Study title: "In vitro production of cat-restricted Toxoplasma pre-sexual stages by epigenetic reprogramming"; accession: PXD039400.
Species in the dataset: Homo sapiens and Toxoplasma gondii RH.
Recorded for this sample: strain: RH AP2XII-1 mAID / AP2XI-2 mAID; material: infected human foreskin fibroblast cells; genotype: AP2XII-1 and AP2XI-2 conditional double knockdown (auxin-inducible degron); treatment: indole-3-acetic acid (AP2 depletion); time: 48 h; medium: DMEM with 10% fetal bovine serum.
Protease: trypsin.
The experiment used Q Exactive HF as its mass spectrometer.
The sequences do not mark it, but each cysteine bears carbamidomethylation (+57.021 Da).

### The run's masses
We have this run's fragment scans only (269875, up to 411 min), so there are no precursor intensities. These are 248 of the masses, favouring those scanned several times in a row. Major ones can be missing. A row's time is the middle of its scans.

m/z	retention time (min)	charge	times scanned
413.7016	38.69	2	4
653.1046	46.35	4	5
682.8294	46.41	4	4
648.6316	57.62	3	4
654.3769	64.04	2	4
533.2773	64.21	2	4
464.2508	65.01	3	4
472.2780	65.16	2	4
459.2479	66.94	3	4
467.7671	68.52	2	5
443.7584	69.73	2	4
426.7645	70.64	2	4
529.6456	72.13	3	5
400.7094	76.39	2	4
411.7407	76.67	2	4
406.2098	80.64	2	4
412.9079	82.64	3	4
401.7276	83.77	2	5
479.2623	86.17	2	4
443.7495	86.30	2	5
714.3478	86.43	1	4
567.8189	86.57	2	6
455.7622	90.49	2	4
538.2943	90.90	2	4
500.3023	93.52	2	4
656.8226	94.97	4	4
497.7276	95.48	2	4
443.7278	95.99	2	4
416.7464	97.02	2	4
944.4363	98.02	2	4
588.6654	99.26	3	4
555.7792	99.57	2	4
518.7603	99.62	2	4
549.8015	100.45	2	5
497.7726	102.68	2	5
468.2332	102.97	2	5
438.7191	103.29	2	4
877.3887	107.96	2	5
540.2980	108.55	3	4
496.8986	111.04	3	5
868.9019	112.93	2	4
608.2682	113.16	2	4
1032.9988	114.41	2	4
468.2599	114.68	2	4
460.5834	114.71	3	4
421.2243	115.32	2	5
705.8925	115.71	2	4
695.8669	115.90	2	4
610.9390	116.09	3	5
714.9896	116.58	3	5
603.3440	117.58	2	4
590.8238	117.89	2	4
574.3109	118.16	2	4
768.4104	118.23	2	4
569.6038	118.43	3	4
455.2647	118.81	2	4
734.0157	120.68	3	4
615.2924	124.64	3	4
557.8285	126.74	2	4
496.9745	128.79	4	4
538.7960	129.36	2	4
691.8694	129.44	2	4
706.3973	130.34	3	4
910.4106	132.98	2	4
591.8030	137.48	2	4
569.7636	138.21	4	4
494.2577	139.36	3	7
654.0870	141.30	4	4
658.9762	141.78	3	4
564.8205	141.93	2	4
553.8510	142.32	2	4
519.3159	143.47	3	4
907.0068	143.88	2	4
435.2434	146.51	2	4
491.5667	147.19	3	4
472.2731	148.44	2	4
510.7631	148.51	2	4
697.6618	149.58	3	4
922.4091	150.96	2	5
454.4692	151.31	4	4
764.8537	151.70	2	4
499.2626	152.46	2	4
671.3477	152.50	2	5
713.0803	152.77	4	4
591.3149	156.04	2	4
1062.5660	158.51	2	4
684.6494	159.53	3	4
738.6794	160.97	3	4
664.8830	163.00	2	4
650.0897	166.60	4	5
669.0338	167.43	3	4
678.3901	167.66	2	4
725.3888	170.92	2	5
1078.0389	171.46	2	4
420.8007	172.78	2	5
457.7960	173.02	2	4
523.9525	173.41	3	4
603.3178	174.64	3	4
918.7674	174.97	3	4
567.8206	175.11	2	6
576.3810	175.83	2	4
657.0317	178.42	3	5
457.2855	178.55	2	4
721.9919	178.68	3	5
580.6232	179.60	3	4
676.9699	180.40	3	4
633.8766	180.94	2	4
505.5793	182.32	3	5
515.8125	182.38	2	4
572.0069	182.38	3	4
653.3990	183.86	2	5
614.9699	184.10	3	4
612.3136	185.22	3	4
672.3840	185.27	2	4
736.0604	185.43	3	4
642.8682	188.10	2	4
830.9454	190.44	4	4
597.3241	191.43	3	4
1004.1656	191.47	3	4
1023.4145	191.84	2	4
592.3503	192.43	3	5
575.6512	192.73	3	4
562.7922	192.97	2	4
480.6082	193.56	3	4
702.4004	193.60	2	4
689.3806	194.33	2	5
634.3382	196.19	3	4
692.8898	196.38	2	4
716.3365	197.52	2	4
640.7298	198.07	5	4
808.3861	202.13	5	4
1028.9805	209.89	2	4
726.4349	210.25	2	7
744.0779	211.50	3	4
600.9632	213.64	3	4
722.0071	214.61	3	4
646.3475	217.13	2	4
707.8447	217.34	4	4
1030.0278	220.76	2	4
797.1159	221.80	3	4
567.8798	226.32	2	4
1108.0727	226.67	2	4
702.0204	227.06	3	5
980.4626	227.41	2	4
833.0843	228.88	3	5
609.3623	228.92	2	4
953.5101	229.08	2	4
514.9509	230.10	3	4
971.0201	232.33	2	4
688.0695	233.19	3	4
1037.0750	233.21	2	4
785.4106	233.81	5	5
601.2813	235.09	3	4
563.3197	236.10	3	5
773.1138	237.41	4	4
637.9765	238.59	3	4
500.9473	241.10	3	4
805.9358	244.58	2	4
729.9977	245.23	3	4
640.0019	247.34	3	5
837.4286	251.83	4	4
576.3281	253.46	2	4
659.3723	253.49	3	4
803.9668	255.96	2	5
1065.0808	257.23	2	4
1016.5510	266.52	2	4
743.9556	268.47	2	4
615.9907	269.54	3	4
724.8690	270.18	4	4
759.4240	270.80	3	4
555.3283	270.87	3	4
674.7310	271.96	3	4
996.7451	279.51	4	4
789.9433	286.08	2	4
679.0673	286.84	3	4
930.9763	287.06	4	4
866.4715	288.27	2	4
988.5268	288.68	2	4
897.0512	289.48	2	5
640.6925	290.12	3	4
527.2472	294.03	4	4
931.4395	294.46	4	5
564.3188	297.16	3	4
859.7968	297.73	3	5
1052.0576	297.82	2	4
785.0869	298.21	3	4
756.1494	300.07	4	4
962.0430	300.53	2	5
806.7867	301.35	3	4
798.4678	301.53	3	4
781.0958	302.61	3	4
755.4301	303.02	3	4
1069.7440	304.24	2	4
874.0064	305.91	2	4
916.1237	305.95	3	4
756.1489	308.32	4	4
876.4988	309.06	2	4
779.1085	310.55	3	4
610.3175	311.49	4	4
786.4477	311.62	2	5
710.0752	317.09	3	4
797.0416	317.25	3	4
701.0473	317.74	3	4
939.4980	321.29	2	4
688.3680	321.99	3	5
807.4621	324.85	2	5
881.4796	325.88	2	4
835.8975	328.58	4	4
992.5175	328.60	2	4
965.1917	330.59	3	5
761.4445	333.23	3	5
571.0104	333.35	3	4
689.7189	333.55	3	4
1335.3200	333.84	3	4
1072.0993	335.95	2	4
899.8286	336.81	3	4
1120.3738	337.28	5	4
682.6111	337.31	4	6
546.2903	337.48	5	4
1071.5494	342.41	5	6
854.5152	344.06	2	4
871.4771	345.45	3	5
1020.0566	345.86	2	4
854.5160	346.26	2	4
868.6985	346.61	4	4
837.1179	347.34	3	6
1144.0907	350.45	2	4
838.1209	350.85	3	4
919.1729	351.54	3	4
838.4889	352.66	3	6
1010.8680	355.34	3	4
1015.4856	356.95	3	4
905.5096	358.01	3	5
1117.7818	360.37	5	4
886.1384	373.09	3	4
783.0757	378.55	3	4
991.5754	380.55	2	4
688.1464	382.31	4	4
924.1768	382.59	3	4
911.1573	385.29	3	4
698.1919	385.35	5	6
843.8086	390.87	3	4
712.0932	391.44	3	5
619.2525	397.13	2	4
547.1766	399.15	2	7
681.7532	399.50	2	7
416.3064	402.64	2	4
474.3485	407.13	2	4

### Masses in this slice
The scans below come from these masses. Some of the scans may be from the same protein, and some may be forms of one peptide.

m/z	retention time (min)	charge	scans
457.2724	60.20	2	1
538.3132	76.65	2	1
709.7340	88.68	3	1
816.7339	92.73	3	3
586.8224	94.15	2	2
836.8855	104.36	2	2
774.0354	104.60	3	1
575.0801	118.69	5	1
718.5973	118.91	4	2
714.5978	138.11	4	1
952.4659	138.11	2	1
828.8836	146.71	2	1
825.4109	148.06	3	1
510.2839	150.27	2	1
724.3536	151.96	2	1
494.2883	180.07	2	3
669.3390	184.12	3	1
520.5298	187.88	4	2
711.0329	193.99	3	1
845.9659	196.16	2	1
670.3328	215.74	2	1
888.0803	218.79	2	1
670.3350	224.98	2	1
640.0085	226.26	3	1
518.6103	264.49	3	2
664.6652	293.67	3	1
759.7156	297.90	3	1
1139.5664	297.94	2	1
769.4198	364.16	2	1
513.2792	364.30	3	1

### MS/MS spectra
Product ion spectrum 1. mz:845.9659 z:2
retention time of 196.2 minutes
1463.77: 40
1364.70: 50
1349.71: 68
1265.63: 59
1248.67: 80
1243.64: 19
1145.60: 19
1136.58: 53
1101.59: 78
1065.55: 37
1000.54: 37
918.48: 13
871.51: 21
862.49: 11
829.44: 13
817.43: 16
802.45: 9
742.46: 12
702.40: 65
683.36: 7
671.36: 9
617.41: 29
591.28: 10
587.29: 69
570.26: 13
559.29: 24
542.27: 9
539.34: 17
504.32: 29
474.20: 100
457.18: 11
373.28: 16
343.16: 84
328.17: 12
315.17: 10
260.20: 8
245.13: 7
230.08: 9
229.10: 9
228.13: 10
Annotated peaks:
b(2): 228.13
y(7): 742.46
y(8): 871.51
y(9): 1000.54
y(10): 1101.59
y(11): 1248.67
y(12): 1349.71
Candidate: LNLTFTEEGNVAILR picked at isotope +1 - very strong
Source protein: Uncharacterized protein (TGRH88_001790, A0A7J6KE31, Toxoplasma gondii)

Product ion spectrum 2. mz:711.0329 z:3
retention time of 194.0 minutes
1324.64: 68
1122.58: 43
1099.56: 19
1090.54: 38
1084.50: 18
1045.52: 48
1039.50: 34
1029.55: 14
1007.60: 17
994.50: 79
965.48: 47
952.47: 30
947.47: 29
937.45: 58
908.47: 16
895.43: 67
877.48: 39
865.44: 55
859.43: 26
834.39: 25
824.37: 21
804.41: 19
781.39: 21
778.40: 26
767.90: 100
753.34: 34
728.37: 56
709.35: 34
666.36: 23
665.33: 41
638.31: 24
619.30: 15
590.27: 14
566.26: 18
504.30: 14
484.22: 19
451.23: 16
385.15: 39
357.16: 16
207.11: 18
Annotated peaks:
a(3): 357.16
b(3): 385.15
b(4): 484.22
y(11)²⁺: 619.30
y(6): 666.36
y(14)²⁺: 767.90
y(7): 781.39
y(8): 895.43
y(9): 994.50
y(10): 1122.58
y(12): 1324.64
Candidate: (pyro)-QCIVLPISDKVNDYAASVR - very strong
Source protein: threonine--tRNA ligase (BN1205_007520, B9Q2S1, Toxoplasma gondii)
Looks chimeric with: LDSSTVWTGAASSSLVDFER [z=3] - y(3) 451.23, y(4) 566.26, y(7) 865.44, y(8) 952.47

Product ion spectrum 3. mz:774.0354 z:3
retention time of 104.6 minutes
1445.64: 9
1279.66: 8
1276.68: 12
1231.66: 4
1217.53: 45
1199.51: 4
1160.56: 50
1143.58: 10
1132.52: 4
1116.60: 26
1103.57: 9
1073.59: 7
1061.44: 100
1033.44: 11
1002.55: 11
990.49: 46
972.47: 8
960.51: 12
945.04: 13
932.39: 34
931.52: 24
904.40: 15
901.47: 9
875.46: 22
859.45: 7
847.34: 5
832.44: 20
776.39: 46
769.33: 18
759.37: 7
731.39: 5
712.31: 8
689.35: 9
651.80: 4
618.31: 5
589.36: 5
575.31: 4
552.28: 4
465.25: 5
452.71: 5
Annotated peaks:
b(4): 465.25
b(5): 552.28
y(5): 575.31
y(6): 689.35
b(6): 712.31
y(7)-NH3: 759.37
b(7): 769.33
y(7): 776.39
y(8): 875.46
a(8): 904.40
b(8): 932.39
y(9)-H2O: 972.47
y(9): 990.49
a(9): 1033.44
b(9): 1061.44
y(10): 1103.57
b(11)-H2O: 1199.51
b(11): 1217.53
b(13): 1445.64
Candidate: DVLHSCGYEVGLDVSNNTVNK - very strong
Source protein: threonine--tRNA ligase (BN1205_007520, B9Q2S1, Toxoplasma gondii)

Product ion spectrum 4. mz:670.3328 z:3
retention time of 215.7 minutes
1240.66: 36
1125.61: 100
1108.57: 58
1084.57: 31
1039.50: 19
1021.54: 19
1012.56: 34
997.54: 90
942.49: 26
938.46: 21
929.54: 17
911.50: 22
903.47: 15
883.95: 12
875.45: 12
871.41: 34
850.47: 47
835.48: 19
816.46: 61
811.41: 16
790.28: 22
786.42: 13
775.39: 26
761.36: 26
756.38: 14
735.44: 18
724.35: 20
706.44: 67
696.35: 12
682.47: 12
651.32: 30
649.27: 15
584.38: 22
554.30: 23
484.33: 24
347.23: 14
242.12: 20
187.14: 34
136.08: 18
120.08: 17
Annotated peaks:
y(7): 816.46
y(15)²⁺: 883.95
y(8): 929.54
Candidate: SGPMTDITEM(ox)LGLDKLDR picked at isotope +1 - very weak; or SGPM(ox)TDITEMLGLDKLDR picked at isotope +1 - very weak
Source protein: Uncharacterized protein (TGRH88_001790, A0A7J6KE31, Toxoplasma gondii), if the peptide is right

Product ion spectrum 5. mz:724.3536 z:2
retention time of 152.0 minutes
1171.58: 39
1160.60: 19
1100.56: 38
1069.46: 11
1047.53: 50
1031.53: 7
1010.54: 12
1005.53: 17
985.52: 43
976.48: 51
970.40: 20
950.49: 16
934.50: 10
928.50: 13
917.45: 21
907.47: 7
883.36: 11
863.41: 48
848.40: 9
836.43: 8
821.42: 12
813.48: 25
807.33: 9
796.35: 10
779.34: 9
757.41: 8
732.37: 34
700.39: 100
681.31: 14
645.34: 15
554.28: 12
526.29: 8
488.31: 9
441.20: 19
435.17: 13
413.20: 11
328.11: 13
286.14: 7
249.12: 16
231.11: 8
Annotated peaks:
a(2): 249.12
int GDI: 286.14
int PDD: 328.11
int DIPD: 441.20
y(4): 488.31
int PDDIL: 554.28
y(6): 700.39
y(7): 813.48
y(8): 928.50
y(9): 985.52
y(10): 1100.56
y(11): 1171.58
Candidate: EFADGDIPDDILK - very strong
Source protein: Uncharacterized protein (TGRH88_001790, A0A7J6KE31, Toxoplasma gondii)

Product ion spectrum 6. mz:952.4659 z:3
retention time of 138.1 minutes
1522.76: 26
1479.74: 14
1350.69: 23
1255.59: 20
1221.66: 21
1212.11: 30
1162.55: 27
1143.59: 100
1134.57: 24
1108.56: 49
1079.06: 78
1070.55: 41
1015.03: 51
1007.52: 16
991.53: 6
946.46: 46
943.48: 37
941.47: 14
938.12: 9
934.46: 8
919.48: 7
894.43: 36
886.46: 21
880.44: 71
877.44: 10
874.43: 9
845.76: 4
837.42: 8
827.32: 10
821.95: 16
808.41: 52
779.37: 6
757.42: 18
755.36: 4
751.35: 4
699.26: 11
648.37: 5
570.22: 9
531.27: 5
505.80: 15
Annotated peaks:
y(9)²⁺: 505.80
y(5): 531.27
b(5): 570.22
y(12)²⁺: 648.37
b(6): 699.26
y(14)²⁺: 757.42
y(15)²⁺: 821.95
b(7): 827.32
y(23)³⁺: 880.44
y(16)²⁺: 886.46
precursor-H2O³⁺: 946.46
y(18)²⁺: 1015.03
y(19)-NH3²⁺: 1070.55
y(19)²⁺: 1079.06
y(20)-H2O²⁺: 1134.57
y(20)²⁺: 1143.59
y(21)²⁺: 1212.11
Candidate: TDSEHEQKEEEAFGVELPLRPGMAR - strong
Source protein: threonine--tRNA ligase (BN1205_007520, B9Q2S1, Toxoplasma gondii)

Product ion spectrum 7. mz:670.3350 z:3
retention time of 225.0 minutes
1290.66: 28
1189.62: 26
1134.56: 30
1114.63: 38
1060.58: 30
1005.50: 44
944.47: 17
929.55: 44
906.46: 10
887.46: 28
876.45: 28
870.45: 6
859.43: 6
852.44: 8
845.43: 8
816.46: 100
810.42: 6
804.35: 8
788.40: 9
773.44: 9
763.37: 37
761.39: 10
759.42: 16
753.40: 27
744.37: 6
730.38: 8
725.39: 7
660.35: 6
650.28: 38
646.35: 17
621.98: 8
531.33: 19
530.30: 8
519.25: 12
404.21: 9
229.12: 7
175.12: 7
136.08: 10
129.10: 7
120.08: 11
Annotated peaks:
y(1): 175.12
y(4): 531.33
y(16)³⁺: 621.98
y(5): 646.35
y(6): 759.42
y(14)²⁺: 810.42
y(7): 816.46
y(8): 929.55
y(9): 1060.58
y(10): 1189.62
y(11): 1290.66
Candidate: SGPM(ox)TDITEMLGLDKLDR picked at isotope +1 - very strong
Source protein: Uncharacterized protein (TGRH88_001790, A0A7J6KE31, Toxoplasma gondii)

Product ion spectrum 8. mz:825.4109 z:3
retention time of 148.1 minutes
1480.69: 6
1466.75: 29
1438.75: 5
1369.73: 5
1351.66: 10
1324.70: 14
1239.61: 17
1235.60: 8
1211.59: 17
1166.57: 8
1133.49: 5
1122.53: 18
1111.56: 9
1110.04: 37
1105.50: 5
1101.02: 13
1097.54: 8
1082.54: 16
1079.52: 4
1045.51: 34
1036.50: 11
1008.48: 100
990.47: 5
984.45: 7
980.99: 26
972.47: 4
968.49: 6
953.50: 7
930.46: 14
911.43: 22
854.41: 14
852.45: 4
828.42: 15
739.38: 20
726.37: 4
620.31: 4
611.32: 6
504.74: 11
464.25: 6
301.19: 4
Annotated peaks:
y(3): 301.19
y(4): 464.25
y(10)²⁺: 504.74
y(5): 611.32
b(11)²⁺: 620.31
y(7): 739.38
b(8): 828.42
y(8): 854.41
y(9): 911.43
y(17)²⁺: 930.46
y(18)-NH3²⁺: 972.47
y(18)²⁺: 980.99
y(10)-H2O: 990.47
y(10): 1008.48
y(19)-H2O²⁺: 1036.50
y(19)²⁺: 1045.51
y(20)-H2O²⁺: 1101.02
y(11)-NH3: 1105.50
y(20)²⁺: 1110.04
b(10): 1111.56
y(11): 1122.53
y(21)²⁺: 1166.57
y(12): 1235.60
b(11): 1239.61
a(13): 1438.75
b(13): 1466.75
Candidate: AALEETGRPWQLNPGDGAFYGPK - very strong
Source protein: threonine--tRNA ligase (BN1205_007520, B9Q2S1, Toxoplasma gondii)

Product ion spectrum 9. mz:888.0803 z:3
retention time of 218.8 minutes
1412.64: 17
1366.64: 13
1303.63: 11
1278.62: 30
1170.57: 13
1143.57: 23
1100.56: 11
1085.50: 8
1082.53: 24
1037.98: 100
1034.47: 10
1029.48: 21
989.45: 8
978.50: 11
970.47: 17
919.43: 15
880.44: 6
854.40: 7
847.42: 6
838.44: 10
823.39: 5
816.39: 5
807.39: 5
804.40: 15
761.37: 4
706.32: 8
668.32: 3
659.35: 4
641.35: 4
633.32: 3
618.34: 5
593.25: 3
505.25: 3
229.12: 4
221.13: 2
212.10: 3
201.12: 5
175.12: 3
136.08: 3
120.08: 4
Annotated peaks:
F immonium: 120.08
y(1): 175.12
a(2): 201.12
int PN: 212.10
b(2): 229.12
y(4): 505.25
y(5): 618.34
y(7): 804.40
y(8): 919.43
y(18)²⁺: 989.45
y(9): 1034.47
y(19)²⁺: 1037.98
b(10)-H2O: 1100.56
y(13): 1412.64
Candidate: DLFPNPPLSHMSSGFDDGELCAVR picked at isotope +1 - strong
Source protein: Uncharacterized protein (TGRH88_001790, A0A7J6KE31, Toxoplasma gondii)

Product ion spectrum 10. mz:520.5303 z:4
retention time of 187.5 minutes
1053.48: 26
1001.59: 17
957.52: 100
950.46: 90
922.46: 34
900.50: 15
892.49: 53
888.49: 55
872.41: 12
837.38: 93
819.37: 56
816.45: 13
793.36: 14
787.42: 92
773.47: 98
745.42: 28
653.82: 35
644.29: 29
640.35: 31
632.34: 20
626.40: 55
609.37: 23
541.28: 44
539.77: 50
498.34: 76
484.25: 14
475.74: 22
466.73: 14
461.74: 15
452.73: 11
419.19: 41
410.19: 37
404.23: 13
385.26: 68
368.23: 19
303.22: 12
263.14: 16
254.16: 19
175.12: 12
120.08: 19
Annotated peaks:
F immonium: 120.08
y(1): 175.12
b(2): 254.16
y(3)-NH3: 368.23
y(3): 385.26
b(7)-H2O²⁺: 410.19
b(7)²⁺: 419.19
b(8)-H2O²⁺: 466.73
b(8)²⁺: 475.74
y(4): 498.34
b(9)²⁺: 539.77
y(5)-NH3: 609.37
y(5): 626.40
b(11)²⁺: 653.82
y(6): 773.47
b(7)-H2O: 819.37
b(7): 837.38
y(7): 888.49
a(8): 922.46
b(8): 950.46
y(8): 1001.59
Candidate: RPHQCGTIQLDFQLPIR - very strong
Source protein: threonine--tRNA ligase (BN1205_007520, B9Q2S1, Toxoplasma gondii)

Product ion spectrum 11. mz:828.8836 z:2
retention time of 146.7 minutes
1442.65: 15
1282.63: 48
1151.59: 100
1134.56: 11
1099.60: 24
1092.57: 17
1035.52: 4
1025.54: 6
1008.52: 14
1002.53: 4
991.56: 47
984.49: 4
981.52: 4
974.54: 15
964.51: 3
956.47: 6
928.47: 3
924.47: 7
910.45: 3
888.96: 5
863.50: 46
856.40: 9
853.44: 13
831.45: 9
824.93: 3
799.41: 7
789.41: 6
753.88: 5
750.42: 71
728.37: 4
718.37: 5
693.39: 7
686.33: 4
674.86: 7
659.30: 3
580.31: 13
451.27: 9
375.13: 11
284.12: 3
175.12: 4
Annotated peaks:
y(1): 175.12
b(3): 375.13
y(3): 451.27
y(4): 580.31
y(5): 693.39
y(6): 750.42
y(7): 863.50
y(8)-NH3: 974.54
y(8): 991.56
y(9)-NH3: 1134.56
y(9): 1151.59
y(10): 1282.63
y(11): 1442.65
Candidate: VDCMCQLGIEYIR - very strong
Source protein: Uncharacterized protein (TGRH88_001790, A0A7J6KE31, Toxoplasma gondii)

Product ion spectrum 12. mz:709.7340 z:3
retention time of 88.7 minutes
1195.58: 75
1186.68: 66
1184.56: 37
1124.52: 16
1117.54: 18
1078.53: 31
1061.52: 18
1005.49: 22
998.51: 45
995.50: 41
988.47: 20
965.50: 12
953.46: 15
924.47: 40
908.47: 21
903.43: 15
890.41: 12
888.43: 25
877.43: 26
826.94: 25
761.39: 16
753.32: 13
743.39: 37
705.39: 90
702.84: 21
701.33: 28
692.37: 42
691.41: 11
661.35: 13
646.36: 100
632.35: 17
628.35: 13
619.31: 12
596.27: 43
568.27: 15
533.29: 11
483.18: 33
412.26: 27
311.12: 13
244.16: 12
Annotated peaks:
y(13)²⁺: 705.39
b(13)²⁺: 743.39
y(15)²⁺: 826.94
y(16)²⁺: 908.47
Candidate: VVLYKDPENRVDGPITLAK - weak
Source protein: Uncharacterized protein (TGRH88_001790, A0A7J6KE31, Toxoplasma gondii), if the peptide is right

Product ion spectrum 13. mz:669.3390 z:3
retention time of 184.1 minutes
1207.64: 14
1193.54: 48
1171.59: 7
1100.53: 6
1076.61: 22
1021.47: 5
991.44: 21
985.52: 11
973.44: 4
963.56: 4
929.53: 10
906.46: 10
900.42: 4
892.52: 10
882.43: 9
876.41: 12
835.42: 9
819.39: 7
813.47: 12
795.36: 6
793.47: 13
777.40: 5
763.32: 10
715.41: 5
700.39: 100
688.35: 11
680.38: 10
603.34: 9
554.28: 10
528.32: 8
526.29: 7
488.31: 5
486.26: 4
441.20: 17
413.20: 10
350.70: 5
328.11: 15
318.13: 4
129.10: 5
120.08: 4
Compared with scan 5, this peptide measures about 558.30 Da heavier. The peaks in common include scan 5's y(4), y(6), y(7), y(9) and y(11).
Annotated peaks:
F immonium: 120.08
y(1)-H2O: 129.10
b(3): 318.13
int PDD: 328.11
y(6)²⁺: 350.70
b(4)-H2O: 413.20
int DIPD: 441.20
int DLKE: 486.26
y(4): 488.31
int PDDIL: 554.28
y(5): 603.34
b(6): 688.35
y(6): 700.39
y(7): 813.47
b(7): 835.42
b(8): 906.46
y(9): 985.52
b(9): 1021.47
y(11): 1171.59
b(11): 1193.54
Candidate: TTDLKEFADGDIPDDILK - very strong
Source protein: Uncharacterized protein (TGRH88_001790, A0A7J6KE31, Toxoplasma gondii)

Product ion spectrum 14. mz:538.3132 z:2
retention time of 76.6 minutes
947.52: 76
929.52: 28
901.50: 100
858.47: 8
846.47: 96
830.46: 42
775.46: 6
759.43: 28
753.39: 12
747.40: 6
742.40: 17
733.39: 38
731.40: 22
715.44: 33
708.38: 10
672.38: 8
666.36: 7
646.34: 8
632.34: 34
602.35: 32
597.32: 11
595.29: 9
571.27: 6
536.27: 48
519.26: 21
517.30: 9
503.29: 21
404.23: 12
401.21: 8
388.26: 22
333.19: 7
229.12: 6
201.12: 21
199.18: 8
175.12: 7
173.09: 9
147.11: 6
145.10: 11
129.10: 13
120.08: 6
Annotated peaks:
y(1)-H2O: 129.10
y(1): 147.11
y(2): 333.19
int TLDA: 401.21
y(3): 404.23
y(4): 519.26
y(5): 632.34
b(6): 672.38
y(6): 733.39
y(7): 846.47
b(8): 929.52
y(8): 947.52
Candidate: KTLTLDAWK - very strong
Source protein: threonine--tRNA ligase (BN1205_007520, B9Q2S1, Toxoplasma gondii)

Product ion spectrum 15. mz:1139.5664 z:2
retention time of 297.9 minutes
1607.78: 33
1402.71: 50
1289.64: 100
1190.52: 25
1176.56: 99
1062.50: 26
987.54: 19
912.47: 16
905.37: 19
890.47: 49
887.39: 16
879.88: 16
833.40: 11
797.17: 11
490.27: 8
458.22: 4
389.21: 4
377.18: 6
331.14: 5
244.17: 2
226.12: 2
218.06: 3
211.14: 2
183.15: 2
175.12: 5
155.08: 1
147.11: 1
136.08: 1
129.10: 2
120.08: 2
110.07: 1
Annotated peaks:
y(1): 175.12
b(2): 218.06
b(3): 331.14
y(3): 377.18
int TDLQ: 458.22
y(4): 490.27
y(7): 890.47
y(9): 1062.50
y(10): 1176.56
y(11): 1289.64
y(12): 1402.71
Candidate: GCLSTDLQLLNGDWTILSDR picked at isotope +1 - very strong
Source protein: Uncharacterized protein (TGRH88_001790, A0A7J6KE31, Toxoplasma gondii)

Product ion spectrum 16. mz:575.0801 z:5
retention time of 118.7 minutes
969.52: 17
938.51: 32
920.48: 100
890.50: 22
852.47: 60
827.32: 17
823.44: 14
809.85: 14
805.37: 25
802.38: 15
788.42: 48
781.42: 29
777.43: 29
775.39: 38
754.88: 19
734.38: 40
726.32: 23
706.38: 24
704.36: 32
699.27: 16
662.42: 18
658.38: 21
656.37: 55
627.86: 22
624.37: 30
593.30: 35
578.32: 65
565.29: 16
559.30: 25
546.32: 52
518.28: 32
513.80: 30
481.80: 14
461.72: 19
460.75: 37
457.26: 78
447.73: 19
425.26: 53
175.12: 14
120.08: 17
Against scan 6, this peptide measures about 15.99 Da heavier. The peaks in common include scan 6's b(7). Shifted by that mass, divided by the ion's charge: scan 6's y(9)²⁺ to 513.80, y(12)²⁺ to 656.37.
Annotated peaks:
F immonium: 120.08
y(1): 175.12
y(8)-CH4SO²⁺: 425.26
y(8)²⁺: 457.26
y(9)-CH4SO²⁺: 481.80
y(9)²⁺: 513.80
y(10)-CH4SO²⁺: 546.32
y(10)²⁺: 578.32
y(12)-CH4SO²⁺: 624.37
y(11)²⁺: 627.86
y(12)²⁺: 656.37
b(7): 827.32
Candidate: TDSEHEQKEEEAFGVELPLRPGM(ox)AR - moderate; or TDSEHEQKEEEAFGVELPLRP(ox)GMAR - very weak
Source protein: threonine--tRNA ligase (BN1205_007520, B9Q2S1, Toxoplasma gondii)

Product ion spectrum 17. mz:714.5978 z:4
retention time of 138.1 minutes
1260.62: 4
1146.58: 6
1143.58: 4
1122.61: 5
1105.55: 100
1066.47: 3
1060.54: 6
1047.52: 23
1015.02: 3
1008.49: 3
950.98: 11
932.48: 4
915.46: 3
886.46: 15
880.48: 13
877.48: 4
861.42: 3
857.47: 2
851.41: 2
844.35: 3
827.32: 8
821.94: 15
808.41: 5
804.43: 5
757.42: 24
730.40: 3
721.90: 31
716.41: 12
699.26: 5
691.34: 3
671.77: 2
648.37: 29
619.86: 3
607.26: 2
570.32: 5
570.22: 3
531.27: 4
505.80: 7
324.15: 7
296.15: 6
Same neutral mass as scan 6, at another charge and at about the same time. The peaks in common include scan 6's b(7), y(5), y(9)²⁺, y(12)²⁺, y(14)²⁺, y(15)²⁺, y(16)²⁺ and y(20)²⁺.
Annotated peaks:
y(9)²⁺: 505.80
y(5): 531.27
b(5): 570.22
y(10)²⁺: 570.32
b(10)²⁺: 607.26
y(11)²⁺: 619.86
y(12)²⁺: 648.37
b(11)²⁺: 671.77
b(6): 699.26
y(13)²⁺: 721.90
y(14)²⁺: 757.42
y(21)³⁺: 808.41
y(15)²⁺: 821.94
b(7): 827.32
y(8)-NH3: 880.48
y(16)²⁺: 886.46
y(17)²⁺: 950.98
y(10)-NH3: 1122.61
y(20)²⁺: 1143.58
Candidate: TDSEHEQKEEEAFGVELPLRPGMAR - very strong
Source protein: threonine--tRNA ligase (BN1205_007520, B9Q2S1, Toxoplasma gondii)

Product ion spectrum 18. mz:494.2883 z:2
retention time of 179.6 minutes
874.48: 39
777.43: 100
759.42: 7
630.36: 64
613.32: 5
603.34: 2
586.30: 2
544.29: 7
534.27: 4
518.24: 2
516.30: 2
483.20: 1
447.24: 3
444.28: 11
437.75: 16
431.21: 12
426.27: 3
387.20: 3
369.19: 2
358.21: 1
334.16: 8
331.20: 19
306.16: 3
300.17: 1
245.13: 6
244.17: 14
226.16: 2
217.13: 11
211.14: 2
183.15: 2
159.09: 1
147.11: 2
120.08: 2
Annotated peaks:
F immonium: 120.08
y(1): 147.11
W immonium: 159.09
a(2): 183.15
b(2): 211.14
int PF-CO: 217.13
y(2)-H2O: 226.16
y(2): 244.17
int PF: 245.13
int WL: 300.17
int FW-CO: 306.16
y(3): 331.20
int FW: 334.16
b(3): 358.21
int WLS-H2O: 369.19
int WLS: 387.20
y(4)-H2O: 426.27
int PFW: 431.21
y(7)²⁺: 437.75
y(4): 444.28
int FWL: 447.24
a(4): 516.30
int FWLS: 534.27
b(4): 544.29
y(5): 630.36
y(6)-H2O: 759.42
y(6): 777.43
y(7): 874.48
Candidate: LPFWLSPK - very strong
Source protein: threonine--tRNA ligase (BN1205_007520, B9Q2S1, Toxoplasma gondii)

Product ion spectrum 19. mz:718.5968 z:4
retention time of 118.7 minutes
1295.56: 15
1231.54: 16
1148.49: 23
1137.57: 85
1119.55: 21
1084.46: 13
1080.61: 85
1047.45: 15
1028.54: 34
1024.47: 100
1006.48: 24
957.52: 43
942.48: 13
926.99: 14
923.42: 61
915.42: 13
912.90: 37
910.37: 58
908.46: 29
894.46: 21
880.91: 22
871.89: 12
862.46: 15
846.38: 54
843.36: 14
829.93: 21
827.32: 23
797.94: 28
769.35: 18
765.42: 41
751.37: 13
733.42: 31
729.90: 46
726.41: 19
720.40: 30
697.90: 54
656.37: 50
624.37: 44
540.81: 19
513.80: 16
Against scan 6, this peptide measures about 15.98 Da heavier. Recurring here: scan 6's b(7). Shifted by that mass, divided by the ion's charge: scan 6's y(9)²⁺ to 513.80, y(12)²⁺ to 656.37, y(14)²⁺ to 765.42, y(15)²⁺ to 829.93, y(16)²⁺ to 894.46.
Annotated peaks:
y(9)²⁺: 513.80
y(12)-CH4SO²⁺: 624.37
y(12)²⁺: 656.37
y(13)-CH4SO²⁺: 697.90
y(13)²⁺: 729.90
y(14)-CH4SO²⁺: 733.42
y(14)²⁺: 765.42
y(15)-CH4SO²⁺: 797.94
b(7): 827.32
y(15)²⁺: 829.93
y(16)-CH4SO²⁺: 862.46
y(16)²⁺: 894.46
b(9): 1084.46
Candidate: TDSEHEQKEEEAFGVELPLRPGM(ox)AR - moderate; or TDSEHEQKEEEAFGVELPLRP(ox)GMAR - very weak
Source protein: threonine--tRNA ligase (BN1205_007520, B9Q2S1, Toxoplasma gondii)

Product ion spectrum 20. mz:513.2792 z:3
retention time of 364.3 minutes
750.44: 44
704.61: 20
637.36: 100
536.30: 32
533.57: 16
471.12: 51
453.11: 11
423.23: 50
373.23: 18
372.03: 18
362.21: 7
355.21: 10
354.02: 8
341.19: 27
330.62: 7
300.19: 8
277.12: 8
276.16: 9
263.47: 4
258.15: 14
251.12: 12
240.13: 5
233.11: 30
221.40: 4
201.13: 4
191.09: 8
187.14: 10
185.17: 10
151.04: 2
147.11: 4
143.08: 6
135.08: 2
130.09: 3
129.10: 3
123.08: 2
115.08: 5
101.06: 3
Annotated peaks:
y(1)-H2O: 129.10
y(1)-NH3: 130.09
y(1): 147.11
a(2): 185.17
int LS: 201.13
y(2)-H2O: 258.15
y(2): 276.16
int FE: 277.12
b(3): 300.19
int TLF: 362.21
y(3): 423.23
y(4): 536.30
y(5): 637.36
y(6): 750.44
Candidate: VLSMEDLLTLFEK - very strong
Source protein: threonine--tRNA ligase (BN1205_007520, B9Q2S1, Toxoplasma gondii)

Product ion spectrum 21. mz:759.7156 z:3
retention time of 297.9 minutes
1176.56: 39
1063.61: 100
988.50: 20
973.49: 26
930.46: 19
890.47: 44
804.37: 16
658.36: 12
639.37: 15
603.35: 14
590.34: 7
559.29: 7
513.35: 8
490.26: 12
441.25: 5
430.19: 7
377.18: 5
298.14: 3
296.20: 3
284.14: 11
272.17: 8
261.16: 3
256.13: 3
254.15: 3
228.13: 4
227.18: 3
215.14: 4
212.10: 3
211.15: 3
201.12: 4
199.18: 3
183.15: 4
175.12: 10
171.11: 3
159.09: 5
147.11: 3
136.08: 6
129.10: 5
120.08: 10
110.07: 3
Annotated peaks:
W immonium: 159.09
y(1): 175.12
y(3): 377.18
y(4): 490.26
y(5): 603.35
y(7): 890.47
y(16)²⁺: 930.46
y(10): 1176.56
Candidate: GCLSTDLQLLNGDWTILSDR - strong
Source protein: Uncharacterized protein (TGRH88_001790, A0A7J6KE31, Toxoplasma gondii)

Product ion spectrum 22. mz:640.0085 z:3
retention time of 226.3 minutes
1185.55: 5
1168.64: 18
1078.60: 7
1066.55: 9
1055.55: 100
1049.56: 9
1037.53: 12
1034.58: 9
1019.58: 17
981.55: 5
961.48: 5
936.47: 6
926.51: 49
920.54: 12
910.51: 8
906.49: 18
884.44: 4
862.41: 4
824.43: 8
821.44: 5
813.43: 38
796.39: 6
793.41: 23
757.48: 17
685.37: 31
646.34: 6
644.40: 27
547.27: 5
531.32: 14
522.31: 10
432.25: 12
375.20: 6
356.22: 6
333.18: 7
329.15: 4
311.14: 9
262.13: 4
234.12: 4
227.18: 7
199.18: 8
Annotated peaks:
b(3)-H2O: 311.14
b(3): 329.15
y(3): 333.18
y(4): 432.25
y(5): 531.32
y(6): 644.40
y(7): 757.48
y(8): 920.54
y(9): 1034.58
Candidate: EAQLQQWNYLLVVGEK - very strong
Source protein: threonine--tRNA ligase (BN1205_007520, B9Q2S1, Toxoplasma gondii)

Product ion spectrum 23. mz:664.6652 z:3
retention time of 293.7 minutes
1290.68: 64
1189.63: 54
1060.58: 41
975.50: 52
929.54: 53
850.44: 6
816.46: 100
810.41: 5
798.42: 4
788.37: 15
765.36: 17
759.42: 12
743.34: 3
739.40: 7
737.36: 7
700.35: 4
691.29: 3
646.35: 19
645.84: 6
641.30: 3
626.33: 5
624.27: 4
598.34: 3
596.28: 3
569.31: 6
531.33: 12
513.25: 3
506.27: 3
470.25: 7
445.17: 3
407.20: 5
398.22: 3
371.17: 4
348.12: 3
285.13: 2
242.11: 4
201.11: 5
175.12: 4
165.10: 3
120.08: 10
Annotated peaks:
y(1): 175.12
b(3): 242.11
int MTD: 348.12
int PMTD: 445.17
y(4): 531.33
y(11)²⁺: 645.84
y(5): 646.35
y(6): 759.42
y(14)²⁺: 810.41
y(7): 816.46
y(8): 929.54
y(9): 1060.58
y(10): 1189.63
y(11): 1290.68
Candidate: SGPMTDITEMLGLDKLDR - very strong
Source protein: Uncharacterized protein (TGRH88_001790, A0A7J6KE31, Toxoplasma gondii)
Looks chimeric with: FQEVFHLLPLCVVMEK [z=3] - y(3) 407.20, y(4) 506.27, y(6) 765.36, y(8) 975.50

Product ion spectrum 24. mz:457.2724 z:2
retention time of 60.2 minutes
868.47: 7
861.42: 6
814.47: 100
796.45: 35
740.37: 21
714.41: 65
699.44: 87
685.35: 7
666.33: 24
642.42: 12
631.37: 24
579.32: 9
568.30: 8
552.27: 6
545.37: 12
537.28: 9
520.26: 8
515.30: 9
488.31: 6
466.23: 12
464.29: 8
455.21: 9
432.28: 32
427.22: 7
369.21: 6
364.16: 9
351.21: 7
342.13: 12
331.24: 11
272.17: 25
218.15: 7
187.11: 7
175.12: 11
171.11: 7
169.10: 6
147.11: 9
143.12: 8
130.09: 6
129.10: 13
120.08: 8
Annotated peaks:
y(1)-H2O: 129.10
y(1)-NH3: 130.09
y(1): 147.11
a(2): 187.11
y(2): 218.15
y(3): 331.24
int GPIT: 369.21
y(4): 432.28
y(5): 545.37
y(6): 642.42
y(7): 699.44
y(8)-H2O: 796.45
y(8): 814.47
Candidate: VDGPITLAK - very strong
Source protein: Uncharacterized protein (TGRH88_001790, A0A7J6KE31, Toxoplasma gondii)

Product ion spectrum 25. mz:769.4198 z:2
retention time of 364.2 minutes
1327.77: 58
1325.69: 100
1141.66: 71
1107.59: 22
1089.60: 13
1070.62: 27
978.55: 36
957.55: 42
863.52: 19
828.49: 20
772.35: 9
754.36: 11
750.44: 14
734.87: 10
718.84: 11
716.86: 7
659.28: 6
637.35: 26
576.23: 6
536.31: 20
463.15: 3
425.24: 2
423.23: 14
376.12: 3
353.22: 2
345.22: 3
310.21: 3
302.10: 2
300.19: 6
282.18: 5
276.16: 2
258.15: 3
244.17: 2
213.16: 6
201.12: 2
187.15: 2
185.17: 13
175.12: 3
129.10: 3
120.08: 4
Same neutral mass as scan 20, in a different charge state and at about the same time. Shared peaks include scan 20's b(3), y(2), y(3), y(4), y(5) and y(6).
Annotated peaks:
F immonium: 120.08
y(1)-H2O: 129.10
a(2): 185.17
int LS: 201.12
b(2): 213.16
y(2)-H2O: 258.15
y(2): 276.16
b(3)-H2O: 282.18
b(3): 300.19
int MED: 376.12
y(3): 423.23
int SMED: 463.15
y(4): 536.31
y(5): 637.35
y(6): 750.44
y(7): 863.52
y(8): 978.55
y(9): 1107.59
Candidate: VLSMEDLLTLFEK - strong
Source protein: threonine--tRNA ligase (BN1205_007520, B9Q2S1, Toxoplasma gondii)

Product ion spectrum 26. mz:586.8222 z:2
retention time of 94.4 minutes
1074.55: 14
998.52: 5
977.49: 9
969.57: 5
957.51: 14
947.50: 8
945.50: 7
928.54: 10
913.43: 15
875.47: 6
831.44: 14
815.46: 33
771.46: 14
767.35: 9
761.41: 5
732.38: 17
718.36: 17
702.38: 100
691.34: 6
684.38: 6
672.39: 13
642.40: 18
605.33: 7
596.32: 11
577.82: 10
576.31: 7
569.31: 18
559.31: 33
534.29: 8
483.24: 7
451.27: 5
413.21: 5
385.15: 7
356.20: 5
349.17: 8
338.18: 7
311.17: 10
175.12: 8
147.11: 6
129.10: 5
Annotated peaks:
y(1)-H2O: 129.10
y(1): 147.11
y(3): 349.17
b(3)-NH3: 385.15
b(4)-H2O: 483.24
y(5): 559.31
precursor-H2O²⁺: 577.82
b(5)-H2O: 596.32
y(6): 672.39
y(7): 771.46
Candidate: QCIVLPISDK - very strong
Source protein: threonine--tRNA ligase (BN1205_007520, B9Q2S1, Toxoplasma gondii)

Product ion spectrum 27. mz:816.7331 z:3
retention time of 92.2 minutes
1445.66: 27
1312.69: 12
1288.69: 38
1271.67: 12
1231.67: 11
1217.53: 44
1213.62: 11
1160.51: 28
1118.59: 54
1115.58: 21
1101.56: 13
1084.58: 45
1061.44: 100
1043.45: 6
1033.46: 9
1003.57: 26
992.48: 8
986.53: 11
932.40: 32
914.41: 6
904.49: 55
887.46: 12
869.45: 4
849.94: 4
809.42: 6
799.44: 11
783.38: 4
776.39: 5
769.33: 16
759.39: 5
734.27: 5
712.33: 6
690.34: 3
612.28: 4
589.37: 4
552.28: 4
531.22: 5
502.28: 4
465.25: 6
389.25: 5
Against scan 3, this peptide measures about 128.09 Da heavier. The peaks in common include scan 3's b(4), b(5), b(7), b(8), b(9), b(11) and b(13). Shifted by that mass: scan 3's y(7) to 904.49 (y(8) here), y(8) to 1003.57 (y(9) here), y(9) to 1118.59 (y(10) here), y(10) to 1231.67 (y(11) here).
Annotated peaks:
y(3): 389.25
b(4): 465.25
y(9)²⁺: 502.28
b(9)²⁺: 531.22
b(5): 552.28
y(5): 589.37
b(7): 769.33
y(7)-H2O: 799.44
y(8)-NH3: 887.46
y(8): 904.49
b(8): 932.40
y(9)-NH3: 986.53
y(18)²⁺: 992.48
y(9): 1003.57
b(9): 1061.44
y(10)-NH3: 1101.56
y(10): 1118.59
b(10): 1160.51
b(11): 1217.53
y(11): 1231.67
y(12)-NH3: 1271.67
y(12): 1288.69
b(13): 1445.66
Candidate: DVLHSCGYEVGLDVSNNTVNKK - very strong
Source protein: threonine--tRNA ligase (BN1205_007520, B9Q2S1, Toxoplasma gondii)

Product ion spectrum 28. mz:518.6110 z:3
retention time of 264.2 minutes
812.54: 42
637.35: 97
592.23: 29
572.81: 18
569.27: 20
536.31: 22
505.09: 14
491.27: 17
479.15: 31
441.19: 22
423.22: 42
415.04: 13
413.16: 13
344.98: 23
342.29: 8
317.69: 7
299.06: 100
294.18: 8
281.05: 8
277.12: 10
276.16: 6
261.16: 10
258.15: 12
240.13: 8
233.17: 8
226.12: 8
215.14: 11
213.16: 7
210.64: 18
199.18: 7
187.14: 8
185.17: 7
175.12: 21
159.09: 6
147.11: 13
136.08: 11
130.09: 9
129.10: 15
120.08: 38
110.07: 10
Relative to scan 25, this peptide measures about 15.99 Da heavier. Recurring here: scan 25's b(2), y(2), y(3), y(4) and y(5).
Annotated peaks:
F immonium: 120.08
y(1)-H2O: 129.10
y(1)-NH3: 130.09
y(1): 147.11
a(2): 185.17
b(2): 213.16
y(2)-H2O: 258.15
y(2): 276.16
y(3): 423.22
y(4): 536.31
y(5): 637.35
Candidate: VLSM(ox)EDLLTLFEK - very strong
Source protein: threonine--tRNA ligase (BN1205_007520, B9Q2S1, Toxoplasma gondii)

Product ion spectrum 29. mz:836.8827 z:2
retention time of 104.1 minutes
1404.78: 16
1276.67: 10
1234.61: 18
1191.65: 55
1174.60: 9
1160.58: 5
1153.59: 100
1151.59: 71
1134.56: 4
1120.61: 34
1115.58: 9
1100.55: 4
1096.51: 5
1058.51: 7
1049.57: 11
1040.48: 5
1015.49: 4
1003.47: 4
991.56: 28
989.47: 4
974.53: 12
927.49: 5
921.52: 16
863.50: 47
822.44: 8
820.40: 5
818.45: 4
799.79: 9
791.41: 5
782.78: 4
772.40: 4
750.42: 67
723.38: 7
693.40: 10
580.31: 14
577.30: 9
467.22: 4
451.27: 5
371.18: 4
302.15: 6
Relative to scan 11, this peptide measures about 16.00 Da heavier. Recurring here: scan 11's y(3), y(4), y(5), y(6), y(7), y(8) and y(9).
Annotated peaks:
y(3): 451.27
y(4): 580.31
y(5): 693.40
y(6): 750.42
y(7): 863.50
y(8)-NH3: 974.53
y(8): 991.56
y(9)-NH3: 1134.56
y(9): 1151.59
Candidate: VDCM(ox)CQLGIEYIR - very strong
Source protein: Uncharacterized protein (TGRH88_001790, A0A7J6KE31, Toxoplasma gondii)

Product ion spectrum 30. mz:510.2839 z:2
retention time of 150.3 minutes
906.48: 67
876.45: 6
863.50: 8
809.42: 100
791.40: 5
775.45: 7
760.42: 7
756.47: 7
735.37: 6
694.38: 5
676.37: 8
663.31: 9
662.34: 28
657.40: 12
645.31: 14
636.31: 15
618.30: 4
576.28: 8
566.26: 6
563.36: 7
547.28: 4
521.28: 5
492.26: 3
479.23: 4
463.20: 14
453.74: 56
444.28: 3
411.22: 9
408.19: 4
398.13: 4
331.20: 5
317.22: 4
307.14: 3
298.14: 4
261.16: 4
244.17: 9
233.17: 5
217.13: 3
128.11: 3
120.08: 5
Against scan 18, the neutral mass is about 31.99 Da heavier. Shared peaks include scan 18's y(2), y(3) and y(4). Moved by the same mass, divided by the ion's charge: that scan's b(4) to 576.28, y(6) to 809.42, y(7) to 906.48, y(7)²⁺ to 453.74.
Annotated peaks:
F immonium: 120.08
y(2): 244.17
y(3): 331.20
y(4): 444.28
y(7)²⁺: 453.74
int PFW(diox): 463.20
int FW(diox)L: 479.23
int FW(diox)LS: 566.26
b(4): 576.28
y(6): 809.42
y(7): 906.48
Candidate: LPFW(diox)LSPK - strong
Source protein: threonine--tRNA ligase (BN1205_007520, B9Q2S1, Toxoplasma gondii)

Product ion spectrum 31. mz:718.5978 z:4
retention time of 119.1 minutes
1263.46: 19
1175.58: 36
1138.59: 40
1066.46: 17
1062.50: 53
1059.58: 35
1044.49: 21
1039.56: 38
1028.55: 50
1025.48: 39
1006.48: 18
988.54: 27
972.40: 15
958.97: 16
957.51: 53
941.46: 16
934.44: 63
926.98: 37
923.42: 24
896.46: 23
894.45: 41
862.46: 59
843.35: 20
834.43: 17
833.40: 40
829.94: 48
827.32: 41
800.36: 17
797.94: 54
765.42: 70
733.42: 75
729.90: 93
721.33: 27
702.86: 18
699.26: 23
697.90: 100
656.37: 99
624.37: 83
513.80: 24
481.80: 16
Against scan 6, the neutral mass is about 15.99 Da heavier. Shared peaks include scan 6's b(6) and b(7). Shifted by that mass, divided by the ion's charge: that scan's y(9)²⁺ to 513.80, y(12)²⁺ to 656.37, y(14)²⁺ to 765.42, y(15)²⁺ to 829.94, y(16)²⁺ to 894.45.
Annotated peaks:
y(9)-CH4SO²⁺: 481.80
y(9)²⁺: 513.80
y(12)-CH4SO²⁺: 624.37
y(12)²⁺: 656.37
y(13)-CH4SO²⁺: 697.90
b(6): 699.26
y(13)²⁺: 729.90
y(14)-CH4SO²⁺: 733.42
y(14)²⁺: 765.42
y(15)-CH4SO²⁺: 797.94
b(7): 827.32
y(15)²⁺: 829.94
y(16)-CH4SO²⁺: 862.46
y(16)²⁺: 894.45
Candidate: TDSEHEQKEEEAFGVELPLRPGM(ox)AR - moderate; or TDSEHEQKEEEAFGVELPLRP(ox)GMAR - very weak
Source protein: threonine--tRNA ligase (BN1205_007520, B9Q2S1, Toxoplasma gondii)

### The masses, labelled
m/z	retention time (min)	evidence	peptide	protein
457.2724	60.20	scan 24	VDGPITLAK	Uncharacterized protein (A0A7J6KE31)
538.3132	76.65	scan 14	KTLTLDAWK	threonine--tRNA ligase (B9Q2S1)
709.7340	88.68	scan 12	VVLYKDPENRVDGPITLAK (uncertain)	Uncharacterized protein (A0A7J6KE31), if the peptide is right
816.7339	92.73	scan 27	DVLHSCGYEVGLDVSNNTVNKK	threonine--tRNA ligase (B9Q2S1)
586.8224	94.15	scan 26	QCIVLPISDK	threonine--tRNA ligase (B9Q2S1)
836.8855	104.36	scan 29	VDCM(ox)CQLGIEYIR	Uncharacterized protein (A0A7J6KE31)
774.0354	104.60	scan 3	DVLHSCGYEVGLDVSNNTVNK	threonine--tRNA ligase (B9Q2S1)
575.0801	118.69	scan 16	TDSEHEQKEEEAFGVELPLRPGM(ox)AR (site uncertain)	threonine--tRNA ligase (B9Q2S1)
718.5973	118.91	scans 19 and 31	TDSEHEQKEEEAFGVELPLRPGM(ox)AR (site uncertain)	threonine--tRNA ligase (B9Q2S1)
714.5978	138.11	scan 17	TDSEHEQKEEEAFGVELPLRPGMAR	threonine--tRNA ligase (B9Q2S1)
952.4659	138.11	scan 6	TDSEHEQKEEEAFGVELPLRPGMAR	threonine--tRNA ligase (B9Q2S1)
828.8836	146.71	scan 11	VDCMCQLGIEYIR	Uncharacterized protein (A0A7J6KE31)
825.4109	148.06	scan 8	AALEETGRPWQLNPGDGAFYGPK	threonine--tRNA ligase (B9Q2S1)
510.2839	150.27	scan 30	LPFW(diox)LSPK	threonine--tRNA ligase (B9Q2S1)
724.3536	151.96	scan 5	EFADGDIPDDILK	Uncharacterized protein (A0A7J6KE31)
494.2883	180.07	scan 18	LPFWLSPK	threonine--tRNA ligase (B9Q2S1)
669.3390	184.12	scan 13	TTDLKEFADGDIPDDILK	Uncharacterized protein (A0A7J6KE31)
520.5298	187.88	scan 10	RPHQCGTIQLDFQLPIR	threonine--tRNA ligase (B9Q2S1)
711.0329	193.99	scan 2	(pyro)-QCIVLPISDKVNDYAASVR	threonine--tRNA ligase (B9Q2S1)
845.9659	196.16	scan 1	LNLTFTEEGNVAILR picked at isotope +1	Uncharacterized protein (A0A7J6KE31)
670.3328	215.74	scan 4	SGPMTDITEM(ox)LGLDKLDR picked at isotope +1 (only a guess)	Uncharacterized protein (A0A7J6KE31), if the peptide is right
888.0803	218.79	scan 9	DLFPNPPLSHMSSGFDDGELCAVR picked at isotope +1	Uncharacterized protein (A0A7J6KE31)
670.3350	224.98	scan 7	SGPM(ox)TDITEMLGLDKLDR picked at isotope +1	Uncharacterized protein (A0A7J6KE31)
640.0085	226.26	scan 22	EAQLQQWNYLLVVGEK	threonine--tRNA ligase (B9Q2S1)
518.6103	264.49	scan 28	VLSM(ox)EDLLTLFEK	threonine--tRNA ligase (B9Q2S1)
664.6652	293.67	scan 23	SGPMTDITEMLGLDKLDR	Uncharacterized protein (A0A7J6KE31)
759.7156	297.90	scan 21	GCLSTDLQLLNGDWTILSDR	Uncharacterized protein (A0A7J6KE31)
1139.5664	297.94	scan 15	GCLSTDLQLLNGDWTILSDR picked at isotope +1	Uncharacterized protein (A0A7J6KE31)
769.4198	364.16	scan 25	VLSMEDLLTLFEK	threonine--tRNA ligase (B9Q2S1)
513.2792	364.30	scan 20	VLSMEDLLTLFEK	threonine--tRNA ligase (B9Q2S1)

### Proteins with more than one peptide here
- Scans 1, 5, 7, 9, 11, 13, 15, 21, 23, 24 and 29: 8 peptides of Uncharacterized protein (TGRH88_001790, A0A7J6KE31, Toxoplasma gondii). These scans cover residues 7-62, 76-103, 119-142 and 173-181 of its 211 residues. Scans 4 and 12 may belong here too.
- Scans 2, 3, 6, 8, 10, 14, 16, 17, 18, 19, 20, 22, 25, 26, 27, 28, 30 and 31: 11 peptides of threonine--tRNA ligase (BN1205_007520, B9Q2S1, Toxoplasma gondii). These scans cover residues 596-618, 629-645, 675-699, 726-774, 777-792, 812-824 and 832-840 of its 844 residues.